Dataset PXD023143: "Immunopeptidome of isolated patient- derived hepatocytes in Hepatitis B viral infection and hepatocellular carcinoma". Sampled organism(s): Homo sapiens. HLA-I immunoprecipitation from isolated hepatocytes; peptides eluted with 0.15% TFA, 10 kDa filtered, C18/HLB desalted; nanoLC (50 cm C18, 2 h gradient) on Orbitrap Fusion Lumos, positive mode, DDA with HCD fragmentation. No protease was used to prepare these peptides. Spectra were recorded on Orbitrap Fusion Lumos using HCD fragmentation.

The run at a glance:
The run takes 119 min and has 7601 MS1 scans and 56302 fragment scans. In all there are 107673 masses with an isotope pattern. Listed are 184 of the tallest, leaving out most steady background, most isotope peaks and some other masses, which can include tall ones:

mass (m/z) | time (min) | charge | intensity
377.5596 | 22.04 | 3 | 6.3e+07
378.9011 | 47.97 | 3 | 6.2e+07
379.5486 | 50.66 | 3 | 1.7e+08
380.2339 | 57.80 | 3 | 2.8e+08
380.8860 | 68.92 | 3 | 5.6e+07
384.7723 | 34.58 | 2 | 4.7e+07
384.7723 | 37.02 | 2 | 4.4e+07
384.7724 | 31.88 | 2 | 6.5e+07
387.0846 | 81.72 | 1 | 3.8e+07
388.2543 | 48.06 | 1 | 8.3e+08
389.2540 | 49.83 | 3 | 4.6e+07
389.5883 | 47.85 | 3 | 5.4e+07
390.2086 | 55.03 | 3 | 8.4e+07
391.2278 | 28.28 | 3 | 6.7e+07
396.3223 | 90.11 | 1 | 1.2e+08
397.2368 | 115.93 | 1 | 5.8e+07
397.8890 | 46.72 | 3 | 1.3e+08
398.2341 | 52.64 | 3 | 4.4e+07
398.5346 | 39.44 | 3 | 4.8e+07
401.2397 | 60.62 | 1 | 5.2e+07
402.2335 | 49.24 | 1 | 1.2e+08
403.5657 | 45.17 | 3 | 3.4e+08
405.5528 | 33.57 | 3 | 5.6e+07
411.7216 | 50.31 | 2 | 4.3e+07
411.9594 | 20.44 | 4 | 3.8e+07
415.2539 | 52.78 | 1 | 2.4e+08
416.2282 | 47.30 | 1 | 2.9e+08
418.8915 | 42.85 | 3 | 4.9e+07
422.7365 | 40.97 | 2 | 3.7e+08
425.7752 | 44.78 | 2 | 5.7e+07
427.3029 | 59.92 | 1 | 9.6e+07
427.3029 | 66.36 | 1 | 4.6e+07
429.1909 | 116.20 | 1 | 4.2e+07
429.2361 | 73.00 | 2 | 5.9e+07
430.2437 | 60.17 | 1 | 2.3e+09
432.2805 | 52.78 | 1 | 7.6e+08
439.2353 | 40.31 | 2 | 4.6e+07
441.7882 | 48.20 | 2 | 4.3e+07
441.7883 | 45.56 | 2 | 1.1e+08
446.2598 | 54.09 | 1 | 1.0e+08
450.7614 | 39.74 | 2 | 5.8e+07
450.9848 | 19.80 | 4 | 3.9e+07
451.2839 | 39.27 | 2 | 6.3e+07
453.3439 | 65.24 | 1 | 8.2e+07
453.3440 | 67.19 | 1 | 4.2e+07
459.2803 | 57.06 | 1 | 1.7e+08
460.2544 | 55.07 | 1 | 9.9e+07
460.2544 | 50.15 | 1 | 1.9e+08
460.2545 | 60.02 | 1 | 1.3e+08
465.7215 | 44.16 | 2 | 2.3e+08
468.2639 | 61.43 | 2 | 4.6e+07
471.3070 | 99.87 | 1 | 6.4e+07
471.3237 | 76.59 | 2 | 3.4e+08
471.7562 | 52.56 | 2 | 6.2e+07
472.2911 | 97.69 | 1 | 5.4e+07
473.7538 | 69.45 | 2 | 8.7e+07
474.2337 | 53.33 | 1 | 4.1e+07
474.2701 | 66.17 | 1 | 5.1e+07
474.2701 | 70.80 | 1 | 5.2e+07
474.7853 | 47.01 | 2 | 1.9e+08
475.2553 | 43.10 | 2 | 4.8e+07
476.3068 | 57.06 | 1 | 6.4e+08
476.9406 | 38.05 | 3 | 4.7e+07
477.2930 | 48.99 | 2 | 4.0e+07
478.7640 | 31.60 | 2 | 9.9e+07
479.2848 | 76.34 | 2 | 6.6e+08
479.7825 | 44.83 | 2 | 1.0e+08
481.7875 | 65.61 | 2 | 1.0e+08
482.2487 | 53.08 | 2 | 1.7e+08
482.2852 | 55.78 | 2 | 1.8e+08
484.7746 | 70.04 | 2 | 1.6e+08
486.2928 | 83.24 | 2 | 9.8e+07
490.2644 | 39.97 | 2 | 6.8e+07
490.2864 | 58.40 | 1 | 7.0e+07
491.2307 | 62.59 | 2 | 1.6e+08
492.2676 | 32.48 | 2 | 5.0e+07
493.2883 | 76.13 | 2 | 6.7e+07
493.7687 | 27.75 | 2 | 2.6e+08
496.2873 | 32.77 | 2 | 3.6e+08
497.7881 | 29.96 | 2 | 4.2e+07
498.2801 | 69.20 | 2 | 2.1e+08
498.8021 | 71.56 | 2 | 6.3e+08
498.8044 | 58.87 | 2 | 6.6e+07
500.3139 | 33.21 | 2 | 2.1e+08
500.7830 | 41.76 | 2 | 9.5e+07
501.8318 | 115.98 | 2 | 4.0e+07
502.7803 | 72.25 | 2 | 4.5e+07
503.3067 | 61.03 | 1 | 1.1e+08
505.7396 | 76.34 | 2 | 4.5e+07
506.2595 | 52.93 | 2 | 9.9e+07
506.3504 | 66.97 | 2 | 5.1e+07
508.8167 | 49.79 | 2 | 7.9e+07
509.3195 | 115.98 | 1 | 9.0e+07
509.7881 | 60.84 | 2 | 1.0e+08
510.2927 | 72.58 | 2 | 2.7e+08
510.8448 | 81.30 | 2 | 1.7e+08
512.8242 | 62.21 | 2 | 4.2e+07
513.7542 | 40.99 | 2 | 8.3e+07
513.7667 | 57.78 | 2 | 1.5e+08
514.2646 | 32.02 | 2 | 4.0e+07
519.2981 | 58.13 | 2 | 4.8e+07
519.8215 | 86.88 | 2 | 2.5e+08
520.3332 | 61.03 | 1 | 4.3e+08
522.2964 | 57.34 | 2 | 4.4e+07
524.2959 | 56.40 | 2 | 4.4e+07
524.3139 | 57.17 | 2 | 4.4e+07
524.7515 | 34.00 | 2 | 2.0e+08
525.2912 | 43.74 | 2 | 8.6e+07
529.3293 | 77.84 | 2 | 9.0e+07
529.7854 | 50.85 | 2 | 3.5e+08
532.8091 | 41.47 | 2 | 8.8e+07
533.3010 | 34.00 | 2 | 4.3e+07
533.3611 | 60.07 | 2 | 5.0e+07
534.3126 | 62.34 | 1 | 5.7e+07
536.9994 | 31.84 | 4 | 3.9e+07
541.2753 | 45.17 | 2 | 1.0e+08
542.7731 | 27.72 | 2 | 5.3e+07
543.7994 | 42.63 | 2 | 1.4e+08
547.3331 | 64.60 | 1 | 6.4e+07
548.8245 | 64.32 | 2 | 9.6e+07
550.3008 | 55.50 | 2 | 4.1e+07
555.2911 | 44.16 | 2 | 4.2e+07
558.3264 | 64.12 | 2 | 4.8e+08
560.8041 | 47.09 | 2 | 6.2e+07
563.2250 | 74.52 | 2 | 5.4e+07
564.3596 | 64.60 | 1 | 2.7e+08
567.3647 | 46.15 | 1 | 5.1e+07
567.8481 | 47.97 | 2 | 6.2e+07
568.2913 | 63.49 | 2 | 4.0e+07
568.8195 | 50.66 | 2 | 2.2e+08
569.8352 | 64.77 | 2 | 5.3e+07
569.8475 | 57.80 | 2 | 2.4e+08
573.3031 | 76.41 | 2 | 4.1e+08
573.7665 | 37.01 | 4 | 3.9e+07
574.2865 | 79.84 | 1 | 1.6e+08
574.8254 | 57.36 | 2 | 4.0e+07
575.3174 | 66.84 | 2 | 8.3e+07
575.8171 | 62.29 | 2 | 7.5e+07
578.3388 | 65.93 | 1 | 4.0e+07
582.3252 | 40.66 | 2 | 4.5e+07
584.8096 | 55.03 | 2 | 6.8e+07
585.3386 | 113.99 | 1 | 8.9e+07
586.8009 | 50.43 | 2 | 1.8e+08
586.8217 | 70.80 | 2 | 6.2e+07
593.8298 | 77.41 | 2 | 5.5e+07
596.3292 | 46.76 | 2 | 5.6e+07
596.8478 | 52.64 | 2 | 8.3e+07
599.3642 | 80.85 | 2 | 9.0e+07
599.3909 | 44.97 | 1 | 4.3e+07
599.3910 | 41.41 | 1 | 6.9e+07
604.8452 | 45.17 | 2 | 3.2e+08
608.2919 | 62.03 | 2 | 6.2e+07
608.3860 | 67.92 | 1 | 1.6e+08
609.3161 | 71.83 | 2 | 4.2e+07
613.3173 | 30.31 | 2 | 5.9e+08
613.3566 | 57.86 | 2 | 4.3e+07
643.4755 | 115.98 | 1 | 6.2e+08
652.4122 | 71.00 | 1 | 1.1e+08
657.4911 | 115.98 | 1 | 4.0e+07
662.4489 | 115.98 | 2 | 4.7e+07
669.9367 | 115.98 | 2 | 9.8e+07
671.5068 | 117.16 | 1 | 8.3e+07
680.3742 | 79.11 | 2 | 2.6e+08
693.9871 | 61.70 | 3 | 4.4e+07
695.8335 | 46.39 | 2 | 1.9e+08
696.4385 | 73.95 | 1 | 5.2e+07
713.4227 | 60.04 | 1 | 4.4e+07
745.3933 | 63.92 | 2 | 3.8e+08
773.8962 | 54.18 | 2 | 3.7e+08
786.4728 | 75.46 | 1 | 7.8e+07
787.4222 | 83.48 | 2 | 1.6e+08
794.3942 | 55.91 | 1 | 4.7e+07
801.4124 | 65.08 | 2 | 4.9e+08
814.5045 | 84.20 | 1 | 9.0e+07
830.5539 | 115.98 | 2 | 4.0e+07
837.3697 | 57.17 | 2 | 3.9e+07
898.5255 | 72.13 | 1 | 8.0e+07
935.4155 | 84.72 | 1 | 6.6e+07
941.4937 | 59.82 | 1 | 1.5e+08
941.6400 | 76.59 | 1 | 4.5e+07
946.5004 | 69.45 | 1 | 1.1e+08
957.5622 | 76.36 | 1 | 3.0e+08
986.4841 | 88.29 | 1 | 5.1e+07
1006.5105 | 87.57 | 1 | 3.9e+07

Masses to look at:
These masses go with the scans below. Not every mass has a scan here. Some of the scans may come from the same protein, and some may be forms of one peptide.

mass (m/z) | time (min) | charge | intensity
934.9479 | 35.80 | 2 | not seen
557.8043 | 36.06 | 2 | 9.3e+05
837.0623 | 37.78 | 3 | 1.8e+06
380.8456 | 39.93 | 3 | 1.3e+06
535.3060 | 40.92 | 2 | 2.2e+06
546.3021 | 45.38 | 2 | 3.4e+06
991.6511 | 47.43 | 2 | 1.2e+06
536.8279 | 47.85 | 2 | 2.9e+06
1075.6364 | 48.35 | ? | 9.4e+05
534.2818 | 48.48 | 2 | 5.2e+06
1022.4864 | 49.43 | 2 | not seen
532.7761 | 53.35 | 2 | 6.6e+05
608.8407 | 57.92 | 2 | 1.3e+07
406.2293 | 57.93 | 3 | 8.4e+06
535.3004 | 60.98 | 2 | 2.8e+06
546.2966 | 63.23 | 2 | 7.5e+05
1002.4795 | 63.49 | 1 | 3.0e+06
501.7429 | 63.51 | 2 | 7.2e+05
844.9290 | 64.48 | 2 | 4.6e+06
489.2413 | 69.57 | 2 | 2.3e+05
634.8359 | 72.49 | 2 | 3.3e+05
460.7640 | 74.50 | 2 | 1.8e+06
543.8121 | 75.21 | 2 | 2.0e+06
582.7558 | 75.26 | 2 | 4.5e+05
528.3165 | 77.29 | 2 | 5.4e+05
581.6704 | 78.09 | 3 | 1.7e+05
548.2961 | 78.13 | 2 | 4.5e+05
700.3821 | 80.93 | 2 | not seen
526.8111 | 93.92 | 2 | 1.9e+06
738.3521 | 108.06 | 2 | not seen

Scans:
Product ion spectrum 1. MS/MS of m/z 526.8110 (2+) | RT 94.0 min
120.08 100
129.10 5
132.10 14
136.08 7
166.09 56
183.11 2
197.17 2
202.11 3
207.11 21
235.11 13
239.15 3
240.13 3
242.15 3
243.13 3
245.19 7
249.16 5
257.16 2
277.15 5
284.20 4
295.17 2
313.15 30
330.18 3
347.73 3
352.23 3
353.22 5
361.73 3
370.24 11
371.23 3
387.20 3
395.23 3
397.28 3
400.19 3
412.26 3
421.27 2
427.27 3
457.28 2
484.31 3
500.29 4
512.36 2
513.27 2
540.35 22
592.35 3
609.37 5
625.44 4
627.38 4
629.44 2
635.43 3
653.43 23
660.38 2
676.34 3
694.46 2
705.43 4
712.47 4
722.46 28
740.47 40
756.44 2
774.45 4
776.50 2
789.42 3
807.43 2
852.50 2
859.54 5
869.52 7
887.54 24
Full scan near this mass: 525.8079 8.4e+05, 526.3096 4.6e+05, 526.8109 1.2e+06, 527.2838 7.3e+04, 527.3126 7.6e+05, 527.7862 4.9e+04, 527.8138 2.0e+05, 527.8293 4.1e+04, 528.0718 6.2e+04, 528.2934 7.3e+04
Peak identities: 166.09 = y1+, 313.15 = y2+, 400.19 = y3+, 513.27 = y4+, 257.16 = b2+, 370.24 = b3+, 427.27 = b4+, 540.35 = b5+, 653.43 = b6+, 740.47 = b7+, 887.54 = b8+, 239.15 = b2-H2O+, 240.13 = b2-NH3+, 352.23 = b3-H2O+, 353.22 = b3-NH3+, 635.43 = b6-H2O+, 722.46 = b7-H2O+, 361.73 = b7-H2O++, 869.52 = b8-H2O+, 512.36 = a5+, 625.44 = a6+, 712.47 = a7+, 859.54 = a8+, 207.11 = internal SF-CO, 235.11 = internal SF, 242.15 = internal QI, 284.20 = internal IGL, 397.28 = internal IGLL, 412.26 = internal QIGL, 120.08 = F immonium
Leading candidate: KQIGLLSFF
Estimated confidence: 85%
Could also be: KQLGLLSFF 10%
Leucine and isoleucine cannot be told apart here.
From: Metalloreductase STEAP3 (STEAP3, Q658P3) (or a close relative)

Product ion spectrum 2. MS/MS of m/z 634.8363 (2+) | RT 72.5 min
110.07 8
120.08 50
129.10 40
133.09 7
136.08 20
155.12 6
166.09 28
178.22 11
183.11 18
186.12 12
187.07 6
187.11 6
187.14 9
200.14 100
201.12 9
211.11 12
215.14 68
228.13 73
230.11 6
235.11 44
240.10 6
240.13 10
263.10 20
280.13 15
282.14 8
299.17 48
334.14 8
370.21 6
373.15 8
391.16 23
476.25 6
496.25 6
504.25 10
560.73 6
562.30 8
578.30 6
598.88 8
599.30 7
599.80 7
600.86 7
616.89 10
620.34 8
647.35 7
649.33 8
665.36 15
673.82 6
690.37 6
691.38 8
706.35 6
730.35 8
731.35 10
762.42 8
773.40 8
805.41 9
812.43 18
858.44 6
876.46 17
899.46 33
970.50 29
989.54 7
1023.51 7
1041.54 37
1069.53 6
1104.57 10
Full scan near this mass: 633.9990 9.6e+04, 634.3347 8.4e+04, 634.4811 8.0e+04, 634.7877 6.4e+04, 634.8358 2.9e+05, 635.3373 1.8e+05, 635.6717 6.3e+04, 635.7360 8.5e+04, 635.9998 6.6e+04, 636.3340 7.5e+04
Peak identities: 166.09 = y1+, 280.13 = y2+, 665.36 = y6+, 812.43 = y7+, 899.46 = y8+, 970.50 = y9+, 1041.54 = y10+, 228.13 = b2+, 299.17 = b3+, 370.21 = b4+, 876.46 = b9+, 989.54 = b10+, 263.10 = y2-NH3+, 647.35 = y6-H2O+, 211.11 = b2-NH3+, 282.14 = b3-NH3+, 858.44 = b9-H2O+, 200.14 = a2+, 183.11 = internal SI-H2O, 186.12 = internal GK, 201.12 = internal SI, 230.11 = internal AAS, 235.11 = internal SF, 120.08 = F immonium
Leading candidate: NLAASFGKSINF
Estimated confidence: 99%
Could also be: nothing close
From: Dihydrolipoyl dehydrogenase, mitochondrial (DLD, P09622)

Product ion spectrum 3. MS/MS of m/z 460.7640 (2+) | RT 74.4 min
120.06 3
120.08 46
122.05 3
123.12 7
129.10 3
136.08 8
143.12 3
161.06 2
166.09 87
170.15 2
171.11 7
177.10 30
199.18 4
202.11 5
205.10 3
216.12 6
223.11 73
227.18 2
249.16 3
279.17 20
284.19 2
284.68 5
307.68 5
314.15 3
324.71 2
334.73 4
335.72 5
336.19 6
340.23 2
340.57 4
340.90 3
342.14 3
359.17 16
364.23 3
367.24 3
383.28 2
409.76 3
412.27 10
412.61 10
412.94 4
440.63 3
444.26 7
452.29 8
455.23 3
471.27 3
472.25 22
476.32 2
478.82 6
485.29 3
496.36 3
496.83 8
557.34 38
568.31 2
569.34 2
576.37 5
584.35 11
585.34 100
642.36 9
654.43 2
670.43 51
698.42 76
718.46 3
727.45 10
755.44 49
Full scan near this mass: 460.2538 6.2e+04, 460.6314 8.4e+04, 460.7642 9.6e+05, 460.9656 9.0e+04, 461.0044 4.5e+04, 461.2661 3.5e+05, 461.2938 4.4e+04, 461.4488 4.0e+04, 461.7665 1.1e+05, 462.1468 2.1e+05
Peak identities: 166.09 = y1+, 223.11 = y2+, 336.19 = y3+, 718.46 = y6+, 359.17 = b3+, 472.25 = b4+, 585.34 = b5+, 698.42 = b6+, 755.44 = b7+, 205.10 = y2-H2O+, 342.14 = b3-NH3+, 455.23 = b4-NH3+, 568.31 = b5-NH3+, 444.26 = a4+, 557.34 = a5+, 670.43 = a6+, 727.45 = a7+, 143.12 = internal IG-CO, 171.11 = internal IG, 199.18 = internal LI-CO, 227.18 = internal LI, 383.28 = internal RLI, 496.36 = internal RLII, 120.08 = F immonium
Leading candidate: SDRLIIGF
Estimated confidence: 99%
Could also be: nothing close
From: Signal transducer and activator of transcription 6 (STAT6, P42226)

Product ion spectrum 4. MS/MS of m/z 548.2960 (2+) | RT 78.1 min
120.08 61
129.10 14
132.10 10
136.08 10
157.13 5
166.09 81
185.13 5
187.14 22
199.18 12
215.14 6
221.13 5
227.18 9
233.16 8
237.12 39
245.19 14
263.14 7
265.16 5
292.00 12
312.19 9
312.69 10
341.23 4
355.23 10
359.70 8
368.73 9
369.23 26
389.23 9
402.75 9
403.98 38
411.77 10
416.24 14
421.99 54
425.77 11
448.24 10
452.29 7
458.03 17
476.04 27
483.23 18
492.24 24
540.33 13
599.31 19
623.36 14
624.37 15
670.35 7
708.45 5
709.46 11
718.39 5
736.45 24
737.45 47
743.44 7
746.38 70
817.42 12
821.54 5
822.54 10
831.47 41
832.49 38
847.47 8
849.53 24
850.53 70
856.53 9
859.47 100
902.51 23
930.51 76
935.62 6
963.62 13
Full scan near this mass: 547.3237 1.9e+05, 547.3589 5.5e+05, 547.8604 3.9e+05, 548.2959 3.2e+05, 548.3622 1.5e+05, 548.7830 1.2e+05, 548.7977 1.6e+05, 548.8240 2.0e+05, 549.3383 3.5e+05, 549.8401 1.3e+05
Peak identities: 166.09 = y1+, 237.12 = y2+, 185.13 = b2+, 341.23 = b3+, 599.31 = b5+, 746.38 = b6+, 859.47 = b7+, 930.51 = b8+, 157.13 = a2+, 718.39 = a6+, 831.47 = a7+, 902.51 = a8+, 120.08 = F immonium
Leading candidate: ALREEFLAF
Estimated confidence: 99%
Could also be: nothing close
From: Protein turtle homolog A (IGSF9, Q9P2J2)

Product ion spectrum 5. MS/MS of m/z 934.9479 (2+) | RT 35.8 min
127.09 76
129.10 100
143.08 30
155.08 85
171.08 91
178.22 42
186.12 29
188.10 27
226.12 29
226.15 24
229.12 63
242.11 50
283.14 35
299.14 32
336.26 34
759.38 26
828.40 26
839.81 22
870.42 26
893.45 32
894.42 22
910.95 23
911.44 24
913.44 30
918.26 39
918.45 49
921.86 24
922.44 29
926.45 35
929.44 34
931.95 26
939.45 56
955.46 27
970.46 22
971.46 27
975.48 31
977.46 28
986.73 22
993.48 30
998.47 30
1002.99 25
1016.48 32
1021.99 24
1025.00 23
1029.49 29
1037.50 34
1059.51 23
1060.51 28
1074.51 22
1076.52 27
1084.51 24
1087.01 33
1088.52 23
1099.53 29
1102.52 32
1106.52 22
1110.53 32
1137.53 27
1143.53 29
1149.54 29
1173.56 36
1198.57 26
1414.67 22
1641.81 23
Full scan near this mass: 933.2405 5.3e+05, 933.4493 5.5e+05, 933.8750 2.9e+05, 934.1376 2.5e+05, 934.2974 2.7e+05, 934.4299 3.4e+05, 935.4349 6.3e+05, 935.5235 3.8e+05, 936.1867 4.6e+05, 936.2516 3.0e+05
Peak identities: nothing assigned
Leading candidate: no peptide assigned

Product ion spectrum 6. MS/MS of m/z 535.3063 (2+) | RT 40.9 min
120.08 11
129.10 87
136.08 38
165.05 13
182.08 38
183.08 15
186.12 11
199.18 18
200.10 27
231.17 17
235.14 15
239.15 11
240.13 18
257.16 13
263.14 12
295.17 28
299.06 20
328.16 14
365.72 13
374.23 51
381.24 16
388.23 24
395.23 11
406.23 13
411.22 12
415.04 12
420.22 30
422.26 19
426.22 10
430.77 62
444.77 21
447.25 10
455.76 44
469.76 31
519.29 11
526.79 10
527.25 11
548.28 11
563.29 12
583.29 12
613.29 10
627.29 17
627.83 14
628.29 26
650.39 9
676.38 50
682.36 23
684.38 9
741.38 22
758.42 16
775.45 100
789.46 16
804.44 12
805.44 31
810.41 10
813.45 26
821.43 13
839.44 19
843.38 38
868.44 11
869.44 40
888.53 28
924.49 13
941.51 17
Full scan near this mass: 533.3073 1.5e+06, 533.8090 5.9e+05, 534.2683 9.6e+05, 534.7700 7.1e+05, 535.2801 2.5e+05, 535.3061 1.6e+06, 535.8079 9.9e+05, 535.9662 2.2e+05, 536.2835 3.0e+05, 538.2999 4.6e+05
Peak identities: 231.17 = y2+, 650.39 = y6+, 813.45 = y7+, 941.51 = y8+, 257.16 = b2+, 420.22 = b3+, 548.28 = b5+, 676.38 = b6+, 839.44 = b7+, 469.76 = b8++, 924.49 = y8-NH3+, 239.15 = b2-H2O+, 240.13 = b2-NH3+, 821.43 = b7-H2O+, 411.22 = b7-H2O++, 526.79 = precursor-NH3++, 136.08 = Y immonium
Leading candidate: KQYAGKYVL
Estimated confidence: 99%
Could also be: nothing close
From: Glutathione peroxidase 3 (GPX3, P22352)

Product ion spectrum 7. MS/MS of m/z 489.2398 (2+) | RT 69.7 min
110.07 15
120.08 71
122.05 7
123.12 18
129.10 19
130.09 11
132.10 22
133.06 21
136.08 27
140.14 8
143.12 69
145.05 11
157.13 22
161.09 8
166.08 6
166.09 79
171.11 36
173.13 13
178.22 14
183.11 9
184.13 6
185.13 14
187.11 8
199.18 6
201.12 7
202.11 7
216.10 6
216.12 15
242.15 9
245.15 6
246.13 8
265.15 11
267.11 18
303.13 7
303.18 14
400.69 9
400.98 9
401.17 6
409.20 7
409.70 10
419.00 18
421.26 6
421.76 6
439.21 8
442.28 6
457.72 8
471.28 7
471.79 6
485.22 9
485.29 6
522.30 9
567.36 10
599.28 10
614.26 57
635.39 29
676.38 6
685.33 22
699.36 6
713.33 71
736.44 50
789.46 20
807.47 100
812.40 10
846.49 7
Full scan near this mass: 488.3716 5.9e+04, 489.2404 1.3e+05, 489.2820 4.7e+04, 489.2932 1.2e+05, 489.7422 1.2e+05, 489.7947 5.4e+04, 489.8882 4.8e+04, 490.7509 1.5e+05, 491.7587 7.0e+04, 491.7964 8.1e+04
Peak identities: 166.09 = y1+, 265.15 = y2+, 267.11 = b2+, 485.22 = b4+, 614.26 = b5+, 713.33 = b6+, 812.40 = b7+, 685.33 = a6+, 110.07 = H immonium, 120.08 = F immonium
Leading candidate: HEFAEVVF
Estimated confidence: 98%
Could also be: nothing close
From: Transthyretin (TTR, O46375, Bos taurus), a common contaminant

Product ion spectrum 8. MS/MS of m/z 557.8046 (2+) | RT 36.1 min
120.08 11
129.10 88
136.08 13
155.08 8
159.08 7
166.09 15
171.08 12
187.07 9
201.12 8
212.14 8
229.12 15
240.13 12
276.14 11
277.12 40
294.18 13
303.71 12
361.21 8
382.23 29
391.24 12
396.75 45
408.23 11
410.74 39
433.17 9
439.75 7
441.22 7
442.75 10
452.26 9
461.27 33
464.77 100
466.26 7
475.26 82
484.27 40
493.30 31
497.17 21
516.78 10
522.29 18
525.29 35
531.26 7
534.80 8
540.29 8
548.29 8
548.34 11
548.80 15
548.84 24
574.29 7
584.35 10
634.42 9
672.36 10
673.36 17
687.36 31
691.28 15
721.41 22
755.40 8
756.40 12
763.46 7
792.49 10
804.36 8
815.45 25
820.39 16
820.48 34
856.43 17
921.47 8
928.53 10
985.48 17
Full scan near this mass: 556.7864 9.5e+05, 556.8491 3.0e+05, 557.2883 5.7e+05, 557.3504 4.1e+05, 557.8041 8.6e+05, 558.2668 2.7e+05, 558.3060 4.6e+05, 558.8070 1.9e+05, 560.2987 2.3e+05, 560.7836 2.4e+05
Peak identities: 166.09 = y1+, 531.26 = y4+, 687.36 = y5+, 815.45 = y6+, 408.23 = y6++, 928.53 = y7+, 464.77 = y7++, 522.29 = y8++, 187.07 = b2+, 584.35 = b5+, 721.41 = b6+, 361.21 = b6++, 820.48 = b7+, 410.74 = b7++, 475.26 = b8++, 277.12 = y2-H2O+, 466.26 = b8-H2O++, 159.08 = a2+, 792.49 = a7+, 548.80 = precursor-H2O++, 201.12 = internal DL-CO, 229.12 = internal DL, 120.08 = F immonium
Leading candidate: ADLKRHVEF
Estimated confidence: 99%
Could also be: nothing close
From: Nuclear receptor-binding factor 2 (NRBF2, Q96F24)

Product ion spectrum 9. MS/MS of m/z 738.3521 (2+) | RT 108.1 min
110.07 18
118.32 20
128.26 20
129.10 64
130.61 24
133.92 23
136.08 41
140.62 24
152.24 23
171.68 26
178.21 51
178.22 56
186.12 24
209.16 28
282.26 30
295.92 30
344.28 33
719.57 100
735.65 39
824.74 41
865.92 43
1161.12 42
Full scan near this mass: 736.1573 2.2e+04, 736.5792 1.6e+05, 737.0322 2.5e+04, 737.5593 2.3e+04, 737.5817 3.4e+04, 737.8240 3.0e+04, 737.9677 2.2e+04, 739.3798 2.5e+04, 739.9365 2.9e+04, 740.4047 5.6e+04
Peak identities: nothing assigned
Leading candidate: no reliable match

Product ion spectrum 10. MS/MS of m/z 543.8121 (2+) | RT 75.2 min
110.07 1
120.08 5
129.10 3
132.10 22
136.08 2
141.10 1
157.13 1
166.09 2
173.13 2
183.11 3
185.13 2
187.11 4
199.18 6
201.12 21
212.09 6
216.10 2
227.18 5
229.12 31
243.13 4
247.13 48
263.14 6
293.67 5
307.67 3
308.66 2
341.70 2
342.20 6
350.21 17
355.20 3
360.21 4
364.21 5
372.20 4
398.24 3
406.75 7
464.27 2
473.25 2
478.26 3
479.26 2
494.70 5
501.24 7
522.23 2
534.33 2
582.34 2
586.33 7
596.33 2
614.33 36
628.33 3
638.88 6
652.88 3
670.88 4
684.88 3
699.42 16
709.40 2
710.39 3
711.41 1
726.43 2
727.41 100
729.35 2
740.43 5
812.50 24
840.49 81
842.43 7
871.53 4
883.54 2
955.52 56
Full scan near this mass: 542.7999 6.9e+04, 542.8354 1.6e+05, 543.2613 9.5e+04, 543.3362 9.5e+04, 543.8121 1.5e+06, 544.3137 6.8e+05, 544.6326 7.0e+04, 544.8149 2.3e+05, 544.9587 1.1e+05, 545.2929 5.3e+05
Peak identities: 132.10 = y1+, 247.13 = y2+, 360.21 = y3+, 871.53 = y7+, 216.10 = b2+, 372.20 = b3+, 501.24 = b4+, 614.33 = b5+, 307.67 = b5++, 727.41 = b6+, 364.21 = b6++, 840.49 = b7+, 955.52 = b8+, 478.26 = b8++, 229.12 = y2-H2O+, 342.20 = y3-H2O+, 709.40 = b6-H2O+, 710.39 = b6-NH3+, 355.20 = b6-H2O++, 473.25 = a4+, 586.33 = a5+, 699.42 = a6+, 812.50 = a7+, 199.18 = internal LL-CO, 227.18 = internal LL, 243.13 = internal EL
Leading candidate: SQRELLLDL
Estimated confidence: 99%
Could also be: nothing close
From: Inhibin beta C chain (INHBC, P55103)

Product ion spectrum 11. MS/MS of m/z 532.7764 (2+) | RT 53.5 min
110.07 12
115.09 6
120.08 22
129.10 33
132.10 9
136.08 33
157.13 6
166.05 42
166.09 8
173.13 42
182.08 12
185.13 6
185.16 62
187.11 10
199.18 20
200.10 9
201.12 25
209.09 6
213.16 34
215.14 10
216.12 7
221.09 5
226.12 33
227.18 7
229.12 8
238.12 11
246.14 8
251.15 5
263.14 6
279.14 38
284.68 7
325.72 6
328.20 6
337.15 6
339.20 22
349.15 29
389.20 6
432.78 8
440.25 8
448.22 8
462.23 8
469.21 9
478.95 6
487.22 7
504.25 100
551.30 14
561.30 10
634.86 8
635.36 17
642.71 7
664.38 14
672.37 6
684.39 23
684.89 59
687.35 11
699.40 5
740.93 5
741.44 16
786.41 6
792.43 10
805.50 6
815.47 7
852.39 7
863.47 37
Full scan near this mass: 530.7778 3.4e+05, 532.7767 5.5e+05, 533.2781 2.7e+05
Peak identities: 166.05 = y1+, 279.14 = y2+, 504.25 = y4+, 852.39 = y7+, 213.16 = b2+, 561.30 = b5+, 786.41 = b7+, 215.14 = y2-CH4SO+, 440.25 = y4-CH4SO+, 487.22 = y4-NH3+, 185.16 = a2+, 339.20 = internal PQL, 349.15 = internal YGQ, 448.22 = internal VYGQ, 136.08 = Y immonium
Leading candidate: IVYGQPQLM[+15.9949]
Estimated confidence: 99%
Could also be: nothing close
From: Clathrin heavy chain 1 (CLTC, Q00610)
Probable co-eluting peptide: TVAQITQRF [z=2] - 166.09 = y1+, 201.12 = b2+, 551.30 = y4+, 664.38 = y5+, 792.43 = y6+, 863.47 = y7+

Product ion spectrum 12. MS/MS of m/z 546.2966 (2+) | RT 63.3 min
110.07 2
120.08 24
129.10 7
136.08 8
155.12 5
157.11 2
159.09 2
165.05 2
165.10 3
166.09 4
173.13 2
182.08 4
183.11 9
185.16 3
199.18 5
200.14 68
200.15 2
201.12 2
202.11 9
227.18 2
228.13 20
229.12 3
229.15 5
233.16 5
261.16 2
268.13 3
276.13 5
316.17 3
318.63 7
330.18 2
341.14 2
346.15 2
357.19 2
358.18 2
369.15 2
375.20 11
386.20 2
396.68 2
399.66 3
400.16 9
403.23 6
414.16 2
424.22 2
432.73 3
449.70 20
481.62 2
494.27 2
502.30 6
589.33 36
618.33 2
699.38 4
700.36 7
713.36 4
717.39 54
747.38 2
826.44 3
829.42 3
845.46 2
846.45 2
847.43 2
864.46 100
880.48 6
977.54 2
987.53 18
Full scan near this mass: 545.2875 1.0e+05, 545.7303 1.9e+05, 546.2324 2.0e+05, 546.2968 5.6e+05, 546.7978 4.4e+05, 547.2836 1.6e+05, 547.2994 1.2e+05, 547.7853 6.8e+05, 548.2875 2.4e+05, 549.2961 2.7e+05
Peak identities: 403.23 = y3+, 502.30 = y4+, 589.33 = y5+, 717.39 = y6+, 864.46 = y7+, 432.73 = y7++, 977.54 = y8+, 228.13 = b2+, 375.20 = b3+, 845.46 = b7+, 229.12 = y2-H2O+, 386.20 = y3-NH3+, 699.38 = y6-H2O+, 700.36 = y6-NH3+, 846.45 = y7-H2O+, 847.43 = y7-NH3+, 424.22 = y7-NH3++, 357.19 = b3-H2O+, 358.18 = b3-NH3+, 200.14 = a2+, 233.16 = internal LF-CO, 261.16 = internal LF, 276.13 = internal FQ, 120.08 = F immonium
Leading candidate: NLFQSVREV
Estimated confidence: 99%
Could also be: nothing close
From: Androgen receptor (AR, P10275)

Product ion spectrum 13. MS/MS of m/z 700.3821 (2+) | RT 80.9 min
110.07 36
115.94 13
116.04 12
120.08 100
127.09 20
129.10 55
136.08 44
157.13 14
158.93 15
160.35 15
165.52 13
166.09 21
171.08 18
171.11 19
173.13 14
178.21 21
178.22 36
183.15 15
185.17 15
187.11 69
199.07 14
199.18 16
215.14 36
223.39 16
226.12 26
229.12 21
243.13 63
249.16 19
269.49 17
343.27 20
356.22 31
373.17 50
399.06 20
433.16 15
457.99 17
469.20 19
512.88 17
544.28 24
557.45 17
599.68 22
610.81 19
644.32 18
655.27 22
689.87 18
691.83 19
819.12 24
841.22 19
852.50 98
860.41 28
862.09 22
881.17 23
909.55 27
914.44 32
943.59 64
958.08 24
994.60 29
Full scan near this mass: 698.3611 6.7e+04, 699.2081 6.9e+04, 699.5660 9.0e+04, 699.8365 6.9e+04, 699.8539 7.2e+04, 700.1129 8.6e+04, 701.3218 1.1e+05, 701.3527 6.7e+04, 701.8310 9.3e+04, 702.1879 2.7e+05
Peak identities: nothing assigned
Leading candidate: no reliable match

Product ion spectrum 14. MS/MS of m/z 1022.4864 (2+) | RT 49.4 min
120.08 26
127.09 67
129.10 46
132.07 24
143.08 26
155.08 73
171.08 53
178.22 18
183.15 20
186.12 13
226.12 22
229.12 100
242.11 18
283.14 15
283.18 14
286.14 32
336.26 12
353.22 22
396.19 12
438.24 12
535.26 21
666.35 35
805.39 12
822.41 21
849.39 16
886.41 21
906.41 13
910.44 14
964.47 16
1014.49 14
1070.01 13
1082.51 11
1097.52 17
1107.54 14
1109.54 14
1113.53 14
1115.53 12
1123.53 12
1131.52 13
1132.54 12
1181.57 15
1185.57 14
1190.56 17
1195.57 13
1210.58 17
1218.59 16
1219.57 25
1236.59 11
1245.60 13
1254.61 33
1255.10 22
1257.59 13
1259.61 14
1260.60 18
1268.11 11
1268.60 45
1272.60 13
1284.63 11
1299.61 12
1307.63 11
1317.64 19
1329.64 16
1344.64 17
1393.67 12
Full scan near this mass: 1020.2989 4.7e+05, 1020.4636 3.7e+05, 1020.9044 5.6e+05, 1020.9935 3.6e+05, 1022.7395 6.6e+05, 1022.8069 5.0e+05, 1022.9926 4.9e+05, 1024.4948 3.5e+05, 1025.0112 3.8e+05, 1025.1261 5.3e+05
Peak identities: nothing assigned
Leading candidate: no confident match

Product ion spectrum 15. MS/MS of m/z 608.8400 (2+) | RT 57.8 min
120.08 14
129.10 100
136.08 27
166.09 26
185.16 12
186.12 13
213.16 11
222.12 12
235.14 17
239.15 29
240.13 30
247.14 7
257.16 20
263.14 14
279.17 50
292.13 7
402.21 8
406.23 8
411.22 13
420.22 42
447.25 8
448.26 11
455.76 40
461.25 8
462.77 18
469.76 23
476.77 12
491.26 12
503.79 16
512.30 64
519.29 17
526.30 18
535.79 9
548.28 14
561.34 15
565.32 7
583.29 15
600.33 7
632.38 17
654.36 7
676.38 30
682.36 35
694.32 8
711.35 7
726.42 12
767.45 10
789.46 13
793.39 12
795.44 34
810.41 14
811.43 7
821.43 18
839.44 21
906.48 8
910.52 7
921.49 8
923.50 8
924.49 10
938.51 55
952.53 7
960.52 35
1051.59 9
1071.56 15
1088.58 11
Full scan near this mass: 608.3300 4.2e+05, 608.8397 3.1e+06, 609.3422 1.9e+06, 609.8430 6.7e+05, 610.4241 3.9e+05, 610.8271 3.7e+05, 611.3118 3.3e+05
Compared with scan 6, this peptide measures about 147.07 Da heavier. Shared peaks include scan 6's b2+, b3+, b5+, b6+, b7+ and b8++. Shifted by that mass: that scan's y7+ to 960.52 (y8+ here), y8+ to 1088.58 (y9+ here).
Peak identities: 166.09 = y1+, 279.17 = y2+, 726.42 = y6+, 960.52 = y8+, 1088.58 = y9+, 257.16 = b2+, 420.22 = b3+, 491.26 = b4+, 548.28 = b5+, 676.38 = b6+, 839.44 = b7+, 938.51 = b8+, 469.76 = b8++, 1051.59 = b9+, 526.30 = b9++, 1071.56 = y9-NH3+, 239.15 = b2-H2O+, 240.13 = b2-NH3+, 402.21 = b3-H2O+, 821.43 = b7-H2O+, 411.22 = b7-H2O++, 921.49 = b8-NH3+, 461.25 = b8-NH3++, 910.52 = a8+, 600.33 = precursor-NH3++, 185.16 = internal VL-CO, 186.12 = internal GK, 213.16 = internal VL, 235.14 = internal YV-CO, 263.14 = internal YV, 292.13 = internal QY, 448.26 = internal GKYV, 120.08 = F immonium, 136.08 = Y immonium
Leading candidate: KQYAGKYVLF
Estimated confidence: 99%
Could also be: nothing close
From: Glutathione peroxidase 3 (GPX3, P22352)

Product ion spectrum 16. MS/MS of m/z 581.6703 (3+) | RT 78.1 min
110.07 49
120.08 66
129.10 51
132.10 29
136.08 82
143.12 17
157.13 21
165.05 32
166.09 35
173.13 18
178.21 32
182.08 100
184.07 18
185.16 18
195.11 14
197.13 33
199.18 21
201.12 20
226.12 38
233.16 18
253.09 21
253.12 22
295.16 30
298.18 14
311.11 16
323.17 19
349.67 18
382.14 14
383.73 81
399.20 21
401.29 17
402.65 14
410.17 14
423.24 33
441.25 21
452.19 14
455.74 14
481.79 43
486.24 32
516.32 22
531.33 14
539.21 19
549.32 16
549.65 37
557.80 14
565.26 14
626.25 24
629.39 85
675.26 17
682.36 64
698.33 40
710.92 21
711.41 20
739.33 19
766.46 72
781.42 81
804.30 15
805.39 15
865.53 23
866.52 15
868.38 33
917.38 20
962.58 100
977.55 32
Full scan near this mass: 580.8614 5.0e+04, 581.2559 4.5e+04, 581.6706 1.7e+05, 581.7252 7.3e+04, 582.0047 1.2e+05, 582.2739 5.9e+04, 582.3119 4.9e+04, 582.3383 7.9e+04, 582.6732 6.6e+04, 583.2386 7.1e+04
Peak identities: 132.10 = y1+, 401.29 = y3+, 516.32 = y4+, 629.39 = y5+, 766.46 = y6+, 383.73 = y6++, 865.53 = y7+, 962.58 = y8+, 481.79 = y8++, 531.33 = y9++, 710.92 = y12++, 549.32 = y14+++, 195.11 = b2+, 323.17 = b3+, 486.24 = b4+, 682.36 = b6+, 781.42 = b7+, 977.55 = b9+, 557.80 = b10++, 197.13 = internal PV, 226.12 = internal PQ, 110.07 = H immonium, 136.08 = Y immonium
Leading candidate: PPQYPVVPVHLDRII
Estimated confidence: 99%
Could also be: nothing close
From: Non-secretory ribonuclease (RNASE2, P10153)

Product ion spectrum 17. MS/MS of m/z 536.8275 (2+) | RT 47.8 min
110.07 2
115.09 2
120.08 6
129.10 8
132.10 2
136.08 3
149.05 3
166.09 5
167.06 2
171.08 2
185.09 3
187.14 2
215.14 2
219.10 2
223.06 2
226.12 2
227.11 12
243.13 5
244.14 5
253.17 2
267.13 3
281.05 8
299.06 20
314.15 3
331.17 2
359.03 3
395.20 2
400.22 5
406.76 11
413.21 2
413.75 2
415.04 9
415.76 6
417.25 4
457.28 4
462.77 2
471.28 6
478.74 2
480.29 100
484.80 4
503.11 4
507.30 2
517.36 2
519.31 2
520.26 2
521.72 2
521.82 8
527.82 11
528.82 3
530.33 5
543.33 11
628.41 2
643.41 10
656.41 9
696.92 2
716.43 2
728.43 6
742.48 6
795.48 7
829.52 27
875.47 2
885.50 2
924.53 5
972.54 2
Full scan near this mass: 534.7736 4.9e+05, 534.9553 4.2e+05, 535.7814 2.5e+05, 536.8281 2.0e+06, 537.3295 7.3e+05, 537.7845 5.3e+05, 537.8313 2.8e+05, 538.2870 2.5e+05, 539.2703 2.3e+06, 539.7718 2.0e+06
Peak identities: 132.10 = y1+, 417.25 = y3+, 530.33 = y4+, 643.41 = y5+, 742.48 = y6+, 829.52 = y7+, 244.14 = b2+, 331.17 = b3+, 543.33 = b5+, 656.41 = b6+, 406.76 = b7++, 471.28 = b8++, 243.13 = y2-H2O+, 400.22 = y3-NH3+, 484.80 = y8-NH3++, 227.11 = b2-NH3+, 314.15 = b3-NH3+, 413.21 = b4-NH3+, 795.48 = b7-NH3+, 924.53 = b8-NH3+, 462.77 = b8-NH3++, 628.41 = a6+, 527.82 = precursor-H2O++
Leading candidate: SRSVIIREL
Estimated confidence: 99%
Could also be: nothing close
From: E3 ubiquitin-protein ligase UBR5 (UBR5, O95071)

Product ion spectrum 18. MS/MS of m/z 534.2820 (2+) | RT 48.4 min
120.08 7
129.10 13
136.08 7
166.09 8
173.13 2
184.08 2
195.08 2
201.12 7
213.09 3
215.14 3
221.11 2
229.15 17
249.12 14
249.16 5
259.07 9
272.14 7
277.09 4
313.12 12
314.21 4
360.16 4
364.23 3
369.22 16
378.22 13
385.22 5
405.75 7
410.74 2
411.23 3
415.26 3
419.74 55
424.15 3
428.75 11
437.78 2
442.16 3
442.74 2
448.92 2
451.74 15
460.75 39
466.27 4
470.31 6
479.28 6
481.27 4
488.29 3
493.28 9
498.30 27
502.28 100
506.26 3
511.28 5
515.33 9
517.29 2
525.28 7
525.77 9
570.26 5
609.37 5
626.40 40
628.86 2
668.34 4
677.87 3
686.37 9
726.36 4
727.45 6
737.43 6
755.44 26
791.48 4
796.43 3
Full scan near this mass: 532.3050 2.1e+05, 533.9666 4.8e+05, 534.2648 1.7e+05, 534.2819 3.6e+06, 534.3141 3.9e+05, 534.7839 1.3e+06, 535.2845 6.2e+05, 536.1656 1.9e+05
Peak identities: 166.09 = y1+, 313.12 = y2+, 442.16 = y3+, 570.26 = y4+, 796.43 = y6+, 272.14 = b2+, 385.22 = b3+, 498.30 = b4+, 626.40 = b5+, 755.44 = b6+, 378.22 = b6++, 451.74 = b7++, 249.12 = y2-CH4SO+, 424.15 = y3-H2O+, 506.26 = y4-CH4SO+, 481.27 = b4-NH3+, 609.37 = b5-NH3+, 737.43 = b6-H2O+, 369.22 = b6-H2O++, 442.74 = b7-H2O++, 470.31 = a4+, 727.45 = a6+, 502.28 = precursor-CH4SO++, 525.28 = precursor-H2O++, 525.77 = precursor-NH3++, 120.08 = F immonium
Leading candidate: RDILKEM[+15.9949]F
Estimated confidence: 99%
Could also be: nothing close
From: Lamina-associated polypeptide 2, isoforms beta/gamma (TMPO, P42167)

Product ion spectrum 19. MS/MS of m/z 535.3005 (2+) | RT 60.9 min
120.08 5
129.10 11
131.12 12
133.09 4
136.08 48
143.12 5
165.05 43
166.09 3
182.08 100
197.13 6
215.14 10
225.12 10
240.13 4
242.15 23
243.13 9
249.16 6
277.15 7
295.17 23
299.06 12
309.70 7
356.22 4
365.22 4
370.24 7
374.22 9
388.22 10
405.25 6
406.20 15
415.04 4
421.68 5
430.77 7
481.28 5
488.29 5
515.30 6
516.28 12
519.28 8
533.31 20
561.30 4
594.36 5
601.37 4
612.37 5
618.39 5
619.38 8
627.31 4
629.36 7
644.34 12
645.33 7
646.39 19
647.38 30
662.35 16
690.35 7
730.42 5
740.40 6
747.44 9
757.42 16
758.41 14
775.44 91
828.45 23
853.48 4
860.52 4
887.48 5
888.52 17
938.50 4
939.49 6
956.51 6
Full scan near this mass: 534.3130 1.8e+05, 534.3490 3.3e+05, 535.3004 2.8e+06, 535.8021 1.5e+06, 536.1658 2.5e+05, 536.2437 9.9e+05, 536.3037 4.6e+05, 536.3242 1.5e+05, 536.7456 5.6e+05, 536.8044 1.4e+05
Peak identities: 182.08 = y1+, 295.17 = y2+, 828.45 = y6+, 956.51 = y7+, 242.15 = b2+, 370.24 = b3+, 533.31 = b4+, 646.39 = b5+, 775.44 = b6+, 388.22 = b6++, 888.52 = b7+, 277.15 = y2-H2O+, 406.20 = y3-H2O+, 519.28 = y4-H2O+, 938.50 = y7-H2O+, 939.49 = y7-NH3+, 225.12 = b2-NH3+, 515.30 = b4-H2O+, 516.28 = b4-NH3+, 629.36 = b5-NH3+, 757.42 = b6-H2O+, 758.41 = b6-NH3+, 618.39 = a5+, 747.44 = a6+, 860.52 = a7+, 215.14 = internal IE-CO, 243.13 = internal IE, 356.22 = internal IEI, 405.25 = internal KYI, 136.08 = Y immonium
Leading candidate: LQKYIEIY
Estimated confidence: 95%
Could also be: nothing close
From: Clathrin heavy chain 1 (CLTC, Q00610) (or a close relative)

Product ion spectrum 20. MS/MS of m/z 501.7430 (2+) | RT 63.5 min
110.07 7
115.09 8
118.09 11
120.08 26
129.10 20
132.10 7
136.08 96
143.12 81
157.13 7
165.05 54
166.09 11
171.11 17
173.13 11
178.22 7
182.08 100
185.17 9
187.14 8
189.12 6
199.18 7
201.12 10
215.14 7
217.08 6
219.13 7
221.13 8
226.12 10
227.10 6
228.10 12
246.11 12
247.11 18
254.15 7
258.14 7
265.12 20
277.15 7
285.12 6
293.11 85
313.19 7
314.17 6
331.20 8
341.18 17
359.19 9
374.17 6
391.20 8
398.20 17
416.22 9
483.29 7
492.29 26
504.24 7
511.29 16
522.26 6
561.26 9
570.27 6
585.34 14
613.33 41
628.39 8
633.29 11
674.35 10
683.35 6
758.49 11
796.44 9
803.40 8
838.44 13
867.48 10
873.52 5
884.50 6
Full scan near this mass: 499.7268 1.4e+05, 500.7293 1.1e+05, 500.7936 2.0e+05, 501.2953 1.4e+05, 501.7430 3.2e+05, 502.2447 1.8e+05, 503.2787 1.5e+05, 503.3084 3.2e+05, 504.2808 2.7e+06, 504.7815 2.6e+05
Peak identities: 182.08 = y1+, 171.11 = b2+, 258.14 = b3+, 416.22 = b5+, 293.11 = y2-H2O+, 398.20 = b5-H2O+, 511.29 = b6-H2O+, 674.35 = b7-H2O+, 803.40 = b8-H2O+, 143.12 = a2+, 173.13 = internal IS-CO, 187.14 = internal TI-CO, 201.12 = internal IS, 215.14 = internal TI, 228.10 = internal SGT-H2O, 246.11 = internal SGT, 277.15 = internal IY, 359.19 = internal ISGT, 136.08 = Y immonium
Leading candidate: GISGTIYEY
Estimated confidence: 95%
Could also be: nothing close
From: Glutathione peroxidase 3 (GPX3, P22352)

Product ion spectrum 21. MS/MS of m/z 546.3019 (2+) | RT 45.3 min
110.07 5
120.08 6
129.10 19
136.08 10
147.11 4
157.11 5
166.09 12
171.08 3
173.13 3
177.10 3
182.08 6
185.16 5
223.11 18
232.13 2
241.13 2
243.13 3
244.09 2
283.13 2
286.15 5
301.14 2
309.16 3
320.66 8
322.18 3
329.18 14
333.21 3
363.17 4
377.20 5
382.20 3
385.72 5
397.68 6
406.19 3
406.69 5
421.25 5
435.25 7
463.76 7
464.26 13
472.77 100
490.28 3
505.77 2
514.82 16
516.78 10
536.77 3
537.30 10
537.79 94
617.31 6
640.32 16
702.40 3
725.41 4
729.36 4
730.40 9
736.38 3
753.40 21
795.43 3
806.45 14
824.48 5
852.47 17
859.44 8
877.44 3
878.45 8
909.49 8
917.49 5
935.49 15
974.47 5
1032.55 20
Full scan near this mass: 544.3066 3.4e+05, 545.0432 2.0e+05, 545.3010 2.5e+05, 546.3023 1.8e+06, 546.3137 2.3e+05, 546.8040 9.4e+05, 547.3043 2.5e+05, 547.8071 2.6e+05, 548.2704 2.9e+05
Peak identities: 166.09 = y1+, 223.11 = y2+, 322.18 = y3+, 806.45 = y7+, 935.49 = y8+, 286.15 = b2+, 329.18 = b5++, 385.72 = b6++, 463.76 = b8++, 702.40 = y6-NH3+, 917.49 = y8-H2O+, 640.32 = b5-NH3+, 320.66 = b5-NH3++, 753.40 = b6-NH3+, 377.20 = b6-NH3++, 852.47 = b7-NH3+, 909.49 = b8-NH3+, 537.30 = precursor-H2O++, 537.79 = precursor-NH3++, 120.08 = F immonium
Leading candidate: RESQRLVGF
Estimated confidence: 99%
Could also be: nothing close
From: H(+)/Cl(-) exchange transporter 5 (CLCN5, P51795)

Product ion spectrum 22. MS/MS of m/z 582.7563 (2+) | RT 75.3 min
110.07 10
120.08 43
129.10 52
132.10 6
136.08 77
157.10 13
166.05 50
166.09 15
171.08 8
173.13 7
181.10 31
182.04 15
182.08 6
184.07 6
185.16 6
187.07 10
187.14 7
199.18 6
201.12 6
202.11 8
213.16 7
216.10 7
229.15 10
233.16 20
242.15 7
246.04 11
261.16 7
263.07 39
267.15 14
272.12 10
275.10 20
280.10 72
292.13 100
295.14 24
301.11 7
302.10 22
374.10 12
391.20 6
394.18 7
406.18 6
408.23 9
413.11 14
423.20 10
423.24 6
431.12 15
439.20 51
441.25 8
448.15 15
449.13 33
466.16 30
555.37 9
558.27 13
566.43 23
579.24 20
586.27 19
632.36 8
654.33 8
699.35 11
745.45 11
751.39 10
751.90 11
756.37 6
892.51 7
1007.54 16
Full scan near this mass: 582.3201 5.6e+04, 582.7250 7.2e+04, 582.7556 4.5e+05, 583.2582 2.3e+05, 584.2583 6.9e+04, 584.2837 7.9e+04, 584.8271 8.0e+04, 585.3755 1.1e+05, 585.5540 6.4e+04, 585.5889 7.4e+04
Peak identities: 166.05 = y1+, 280.10 = y2+, 466.16 = y4+, 579.24 = y5+, 292.13 = b2+, 439.20 = b3+, 586.27 = b4+, 699.35 = b5+, 756.37 = b6+, 216.10 = y2-CH4SO+, 263.07 = y2-NH3+, 448.15 = y4-H2O+, 449.13 = y4-NH3+, 275.10 = b2-NH3+, 558.27 = a4+, 187.07 = internal GE, 233.16 = internal FI-CO, 261.16 = internal FI, 267.15 = internal FF-CO, 295.14 = internal FF, 301.11 = internal GEN, 408.23 = internal FFI, 423.20 = internal QFF, 120.08 = F immonium, 136.08 = Y immonium
Leading candidate: YQFFIGENM[+15.9949]
Estimated confidence: 99%
Could also be: nothing close
From: Translationally-controlled tumor protein (TPT1, P13693)
Probable co-eluting peptide: GVDFIDVATKV [z=2] - 157.10 = b2+, 272.12 = b3+, 632.36 = y6+, 745.45 = y7+, 892.51 = y8+, 1007.54 = y9+

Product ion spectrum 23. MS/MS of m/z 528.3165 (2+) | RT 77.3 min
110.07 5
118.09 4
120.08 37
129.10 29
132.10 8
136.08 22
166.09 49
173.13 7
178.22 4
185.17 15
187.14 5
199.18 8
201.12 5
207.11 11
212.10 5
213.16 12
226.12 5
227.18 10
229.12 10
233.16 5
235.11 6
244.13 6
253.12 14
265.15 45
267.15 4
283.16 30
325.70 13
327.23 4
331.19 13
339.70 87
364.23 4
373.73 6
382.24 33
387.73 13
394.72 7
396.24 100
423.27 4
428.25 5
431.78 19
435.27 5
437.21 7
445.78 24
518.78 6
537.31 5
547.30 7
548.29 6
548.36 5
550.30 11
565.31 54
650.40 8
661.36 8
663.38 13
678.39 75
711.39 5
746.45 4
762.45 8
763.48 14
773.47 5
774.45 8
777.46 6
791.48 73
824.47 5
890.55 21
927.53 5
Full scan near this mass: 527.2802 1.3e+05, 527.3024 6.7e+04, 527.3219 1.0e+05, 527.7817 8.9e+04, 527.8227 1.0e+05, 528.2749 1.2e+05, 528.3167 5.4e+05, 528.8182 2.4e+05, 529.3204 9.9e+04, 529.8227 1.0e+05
Peak identities: 166.09 = y1+, 265.15 = y2+, 927.53 = y8+, 244.13 = b2+, 428.25 = b4+, 565.31 = b5+, 283.16 = b5++, 678.39 = b6+, 339.70 = b6++, 791.48 = b7+, 396.24 = b7++, 890.55 = b8+, 445.78 = b8++, 226.12 = b2-H2O+, 547.30 = b5-H2O+, 661.36 = b6-NH3+, 331.19 = b6-NH3++, 773.47 = b7-H2O+, 774.45 = b7-NH3+, 387.73 = b7-NH3++, 537.31 = a5+, 650.40 = a6+, 763.48 = a7+, 185.17 = internal LV-CO, 199.18 = internal LL-CO, 213.16 = internal LV, 227.18 = internal LL, 364.23 = internal LHL, 435.27 = internal ALHL, 437.21 = internal DALH, 110.07 = H immonium, 120.08 = F immonium
Leading candidate: KDALHLLVF
Estimated confidence: 99%
Could also be: nothing close
From: Integrin beta-5 (ITGB5, P18084)

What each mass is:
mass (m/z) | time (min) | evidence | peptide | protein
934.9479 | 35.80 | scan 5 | no label | -
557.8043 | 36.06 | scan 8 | ADLKRHVEF | NRBF2
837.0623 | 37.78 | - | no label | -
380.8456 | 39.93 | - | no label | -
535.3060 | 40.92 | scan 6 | KQYAGKYVL | GPX3
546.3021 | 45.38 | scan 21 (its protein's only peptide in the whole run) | RESQRLVGF | CLCN5 (rests on one peptide)
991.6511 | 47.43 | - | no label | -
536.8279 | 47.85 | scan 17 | SRSVIIREL | UBR5
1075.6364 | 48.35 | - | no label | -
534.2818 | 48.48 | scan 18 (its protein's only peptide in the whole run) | RDILKEM[+15.9949]F | TMPO (rests on one peptide)
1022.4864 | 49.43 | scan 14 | no label | -
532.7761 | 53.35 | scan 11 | IVYGQPQLM[+15.9949] | CLTC
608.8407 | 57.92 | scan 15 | KQYAGKYVLF | GPX3
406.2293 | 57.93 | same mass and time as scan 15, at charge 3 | KQYAGKYVLF | GPX3
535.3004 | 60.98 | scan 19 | LQKYIEIY | CLTC (or a close relative)
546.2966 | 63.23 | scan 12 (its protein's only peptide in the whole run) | NLFQSVREV | AR (rests on one peptide)
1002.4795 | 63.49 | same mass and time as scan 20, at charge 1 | GISGTIYEY | GPX3
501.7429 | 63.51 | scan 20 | GISGTIYEY | GPX3
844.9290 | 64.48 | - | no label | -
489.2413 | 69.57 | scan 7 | HEFAEVVF | TTR of Bos taurus, a contaminant
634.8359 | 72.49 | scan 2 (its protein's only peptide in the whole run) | NLAASFGKSINF | DLD (rests on one peptide)
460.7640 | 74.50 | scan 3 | SDRLIIGF | STAT6
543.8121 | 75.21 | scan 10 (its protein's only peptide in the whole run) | SQRELLLDL | INHBC (rests on one peptide)
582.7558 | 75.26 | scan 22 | YQFFIGENM[+15.9949] | TPT1
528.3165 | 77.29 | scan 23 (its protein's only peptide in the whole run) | KDALHLLVF | ITGB5 (rests on one peptide)
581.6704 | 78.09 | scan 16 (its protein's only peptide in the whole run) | PPQYPVVPVHLDRII | RNASE2 (rests on one peptide)
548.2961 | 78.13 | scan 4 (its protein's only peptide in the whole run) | ALREEFLAF | IGSF9 (rests on one peptide)
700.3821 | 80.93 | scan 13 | no label | -
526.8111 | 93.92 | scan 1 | KQIGLLSFF | STEAP3 (or a close relative)
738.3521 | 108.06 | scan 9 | no label | -

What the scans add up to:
- Scans 6, 15 and 20: 3 peptides of Glutathione peroxidase 3 (GPX3, P22352). These scans cover residues 35-43 and 57-66 of its 226 residues.
- Scans 11 and 19: 2 peptides of Clathrin heavy chain 1 (CLTC, Q00610). These scans cover residues 796-803 and 1632-1640 of its 1675 residues. 1 of the peptides could also come from a close relative.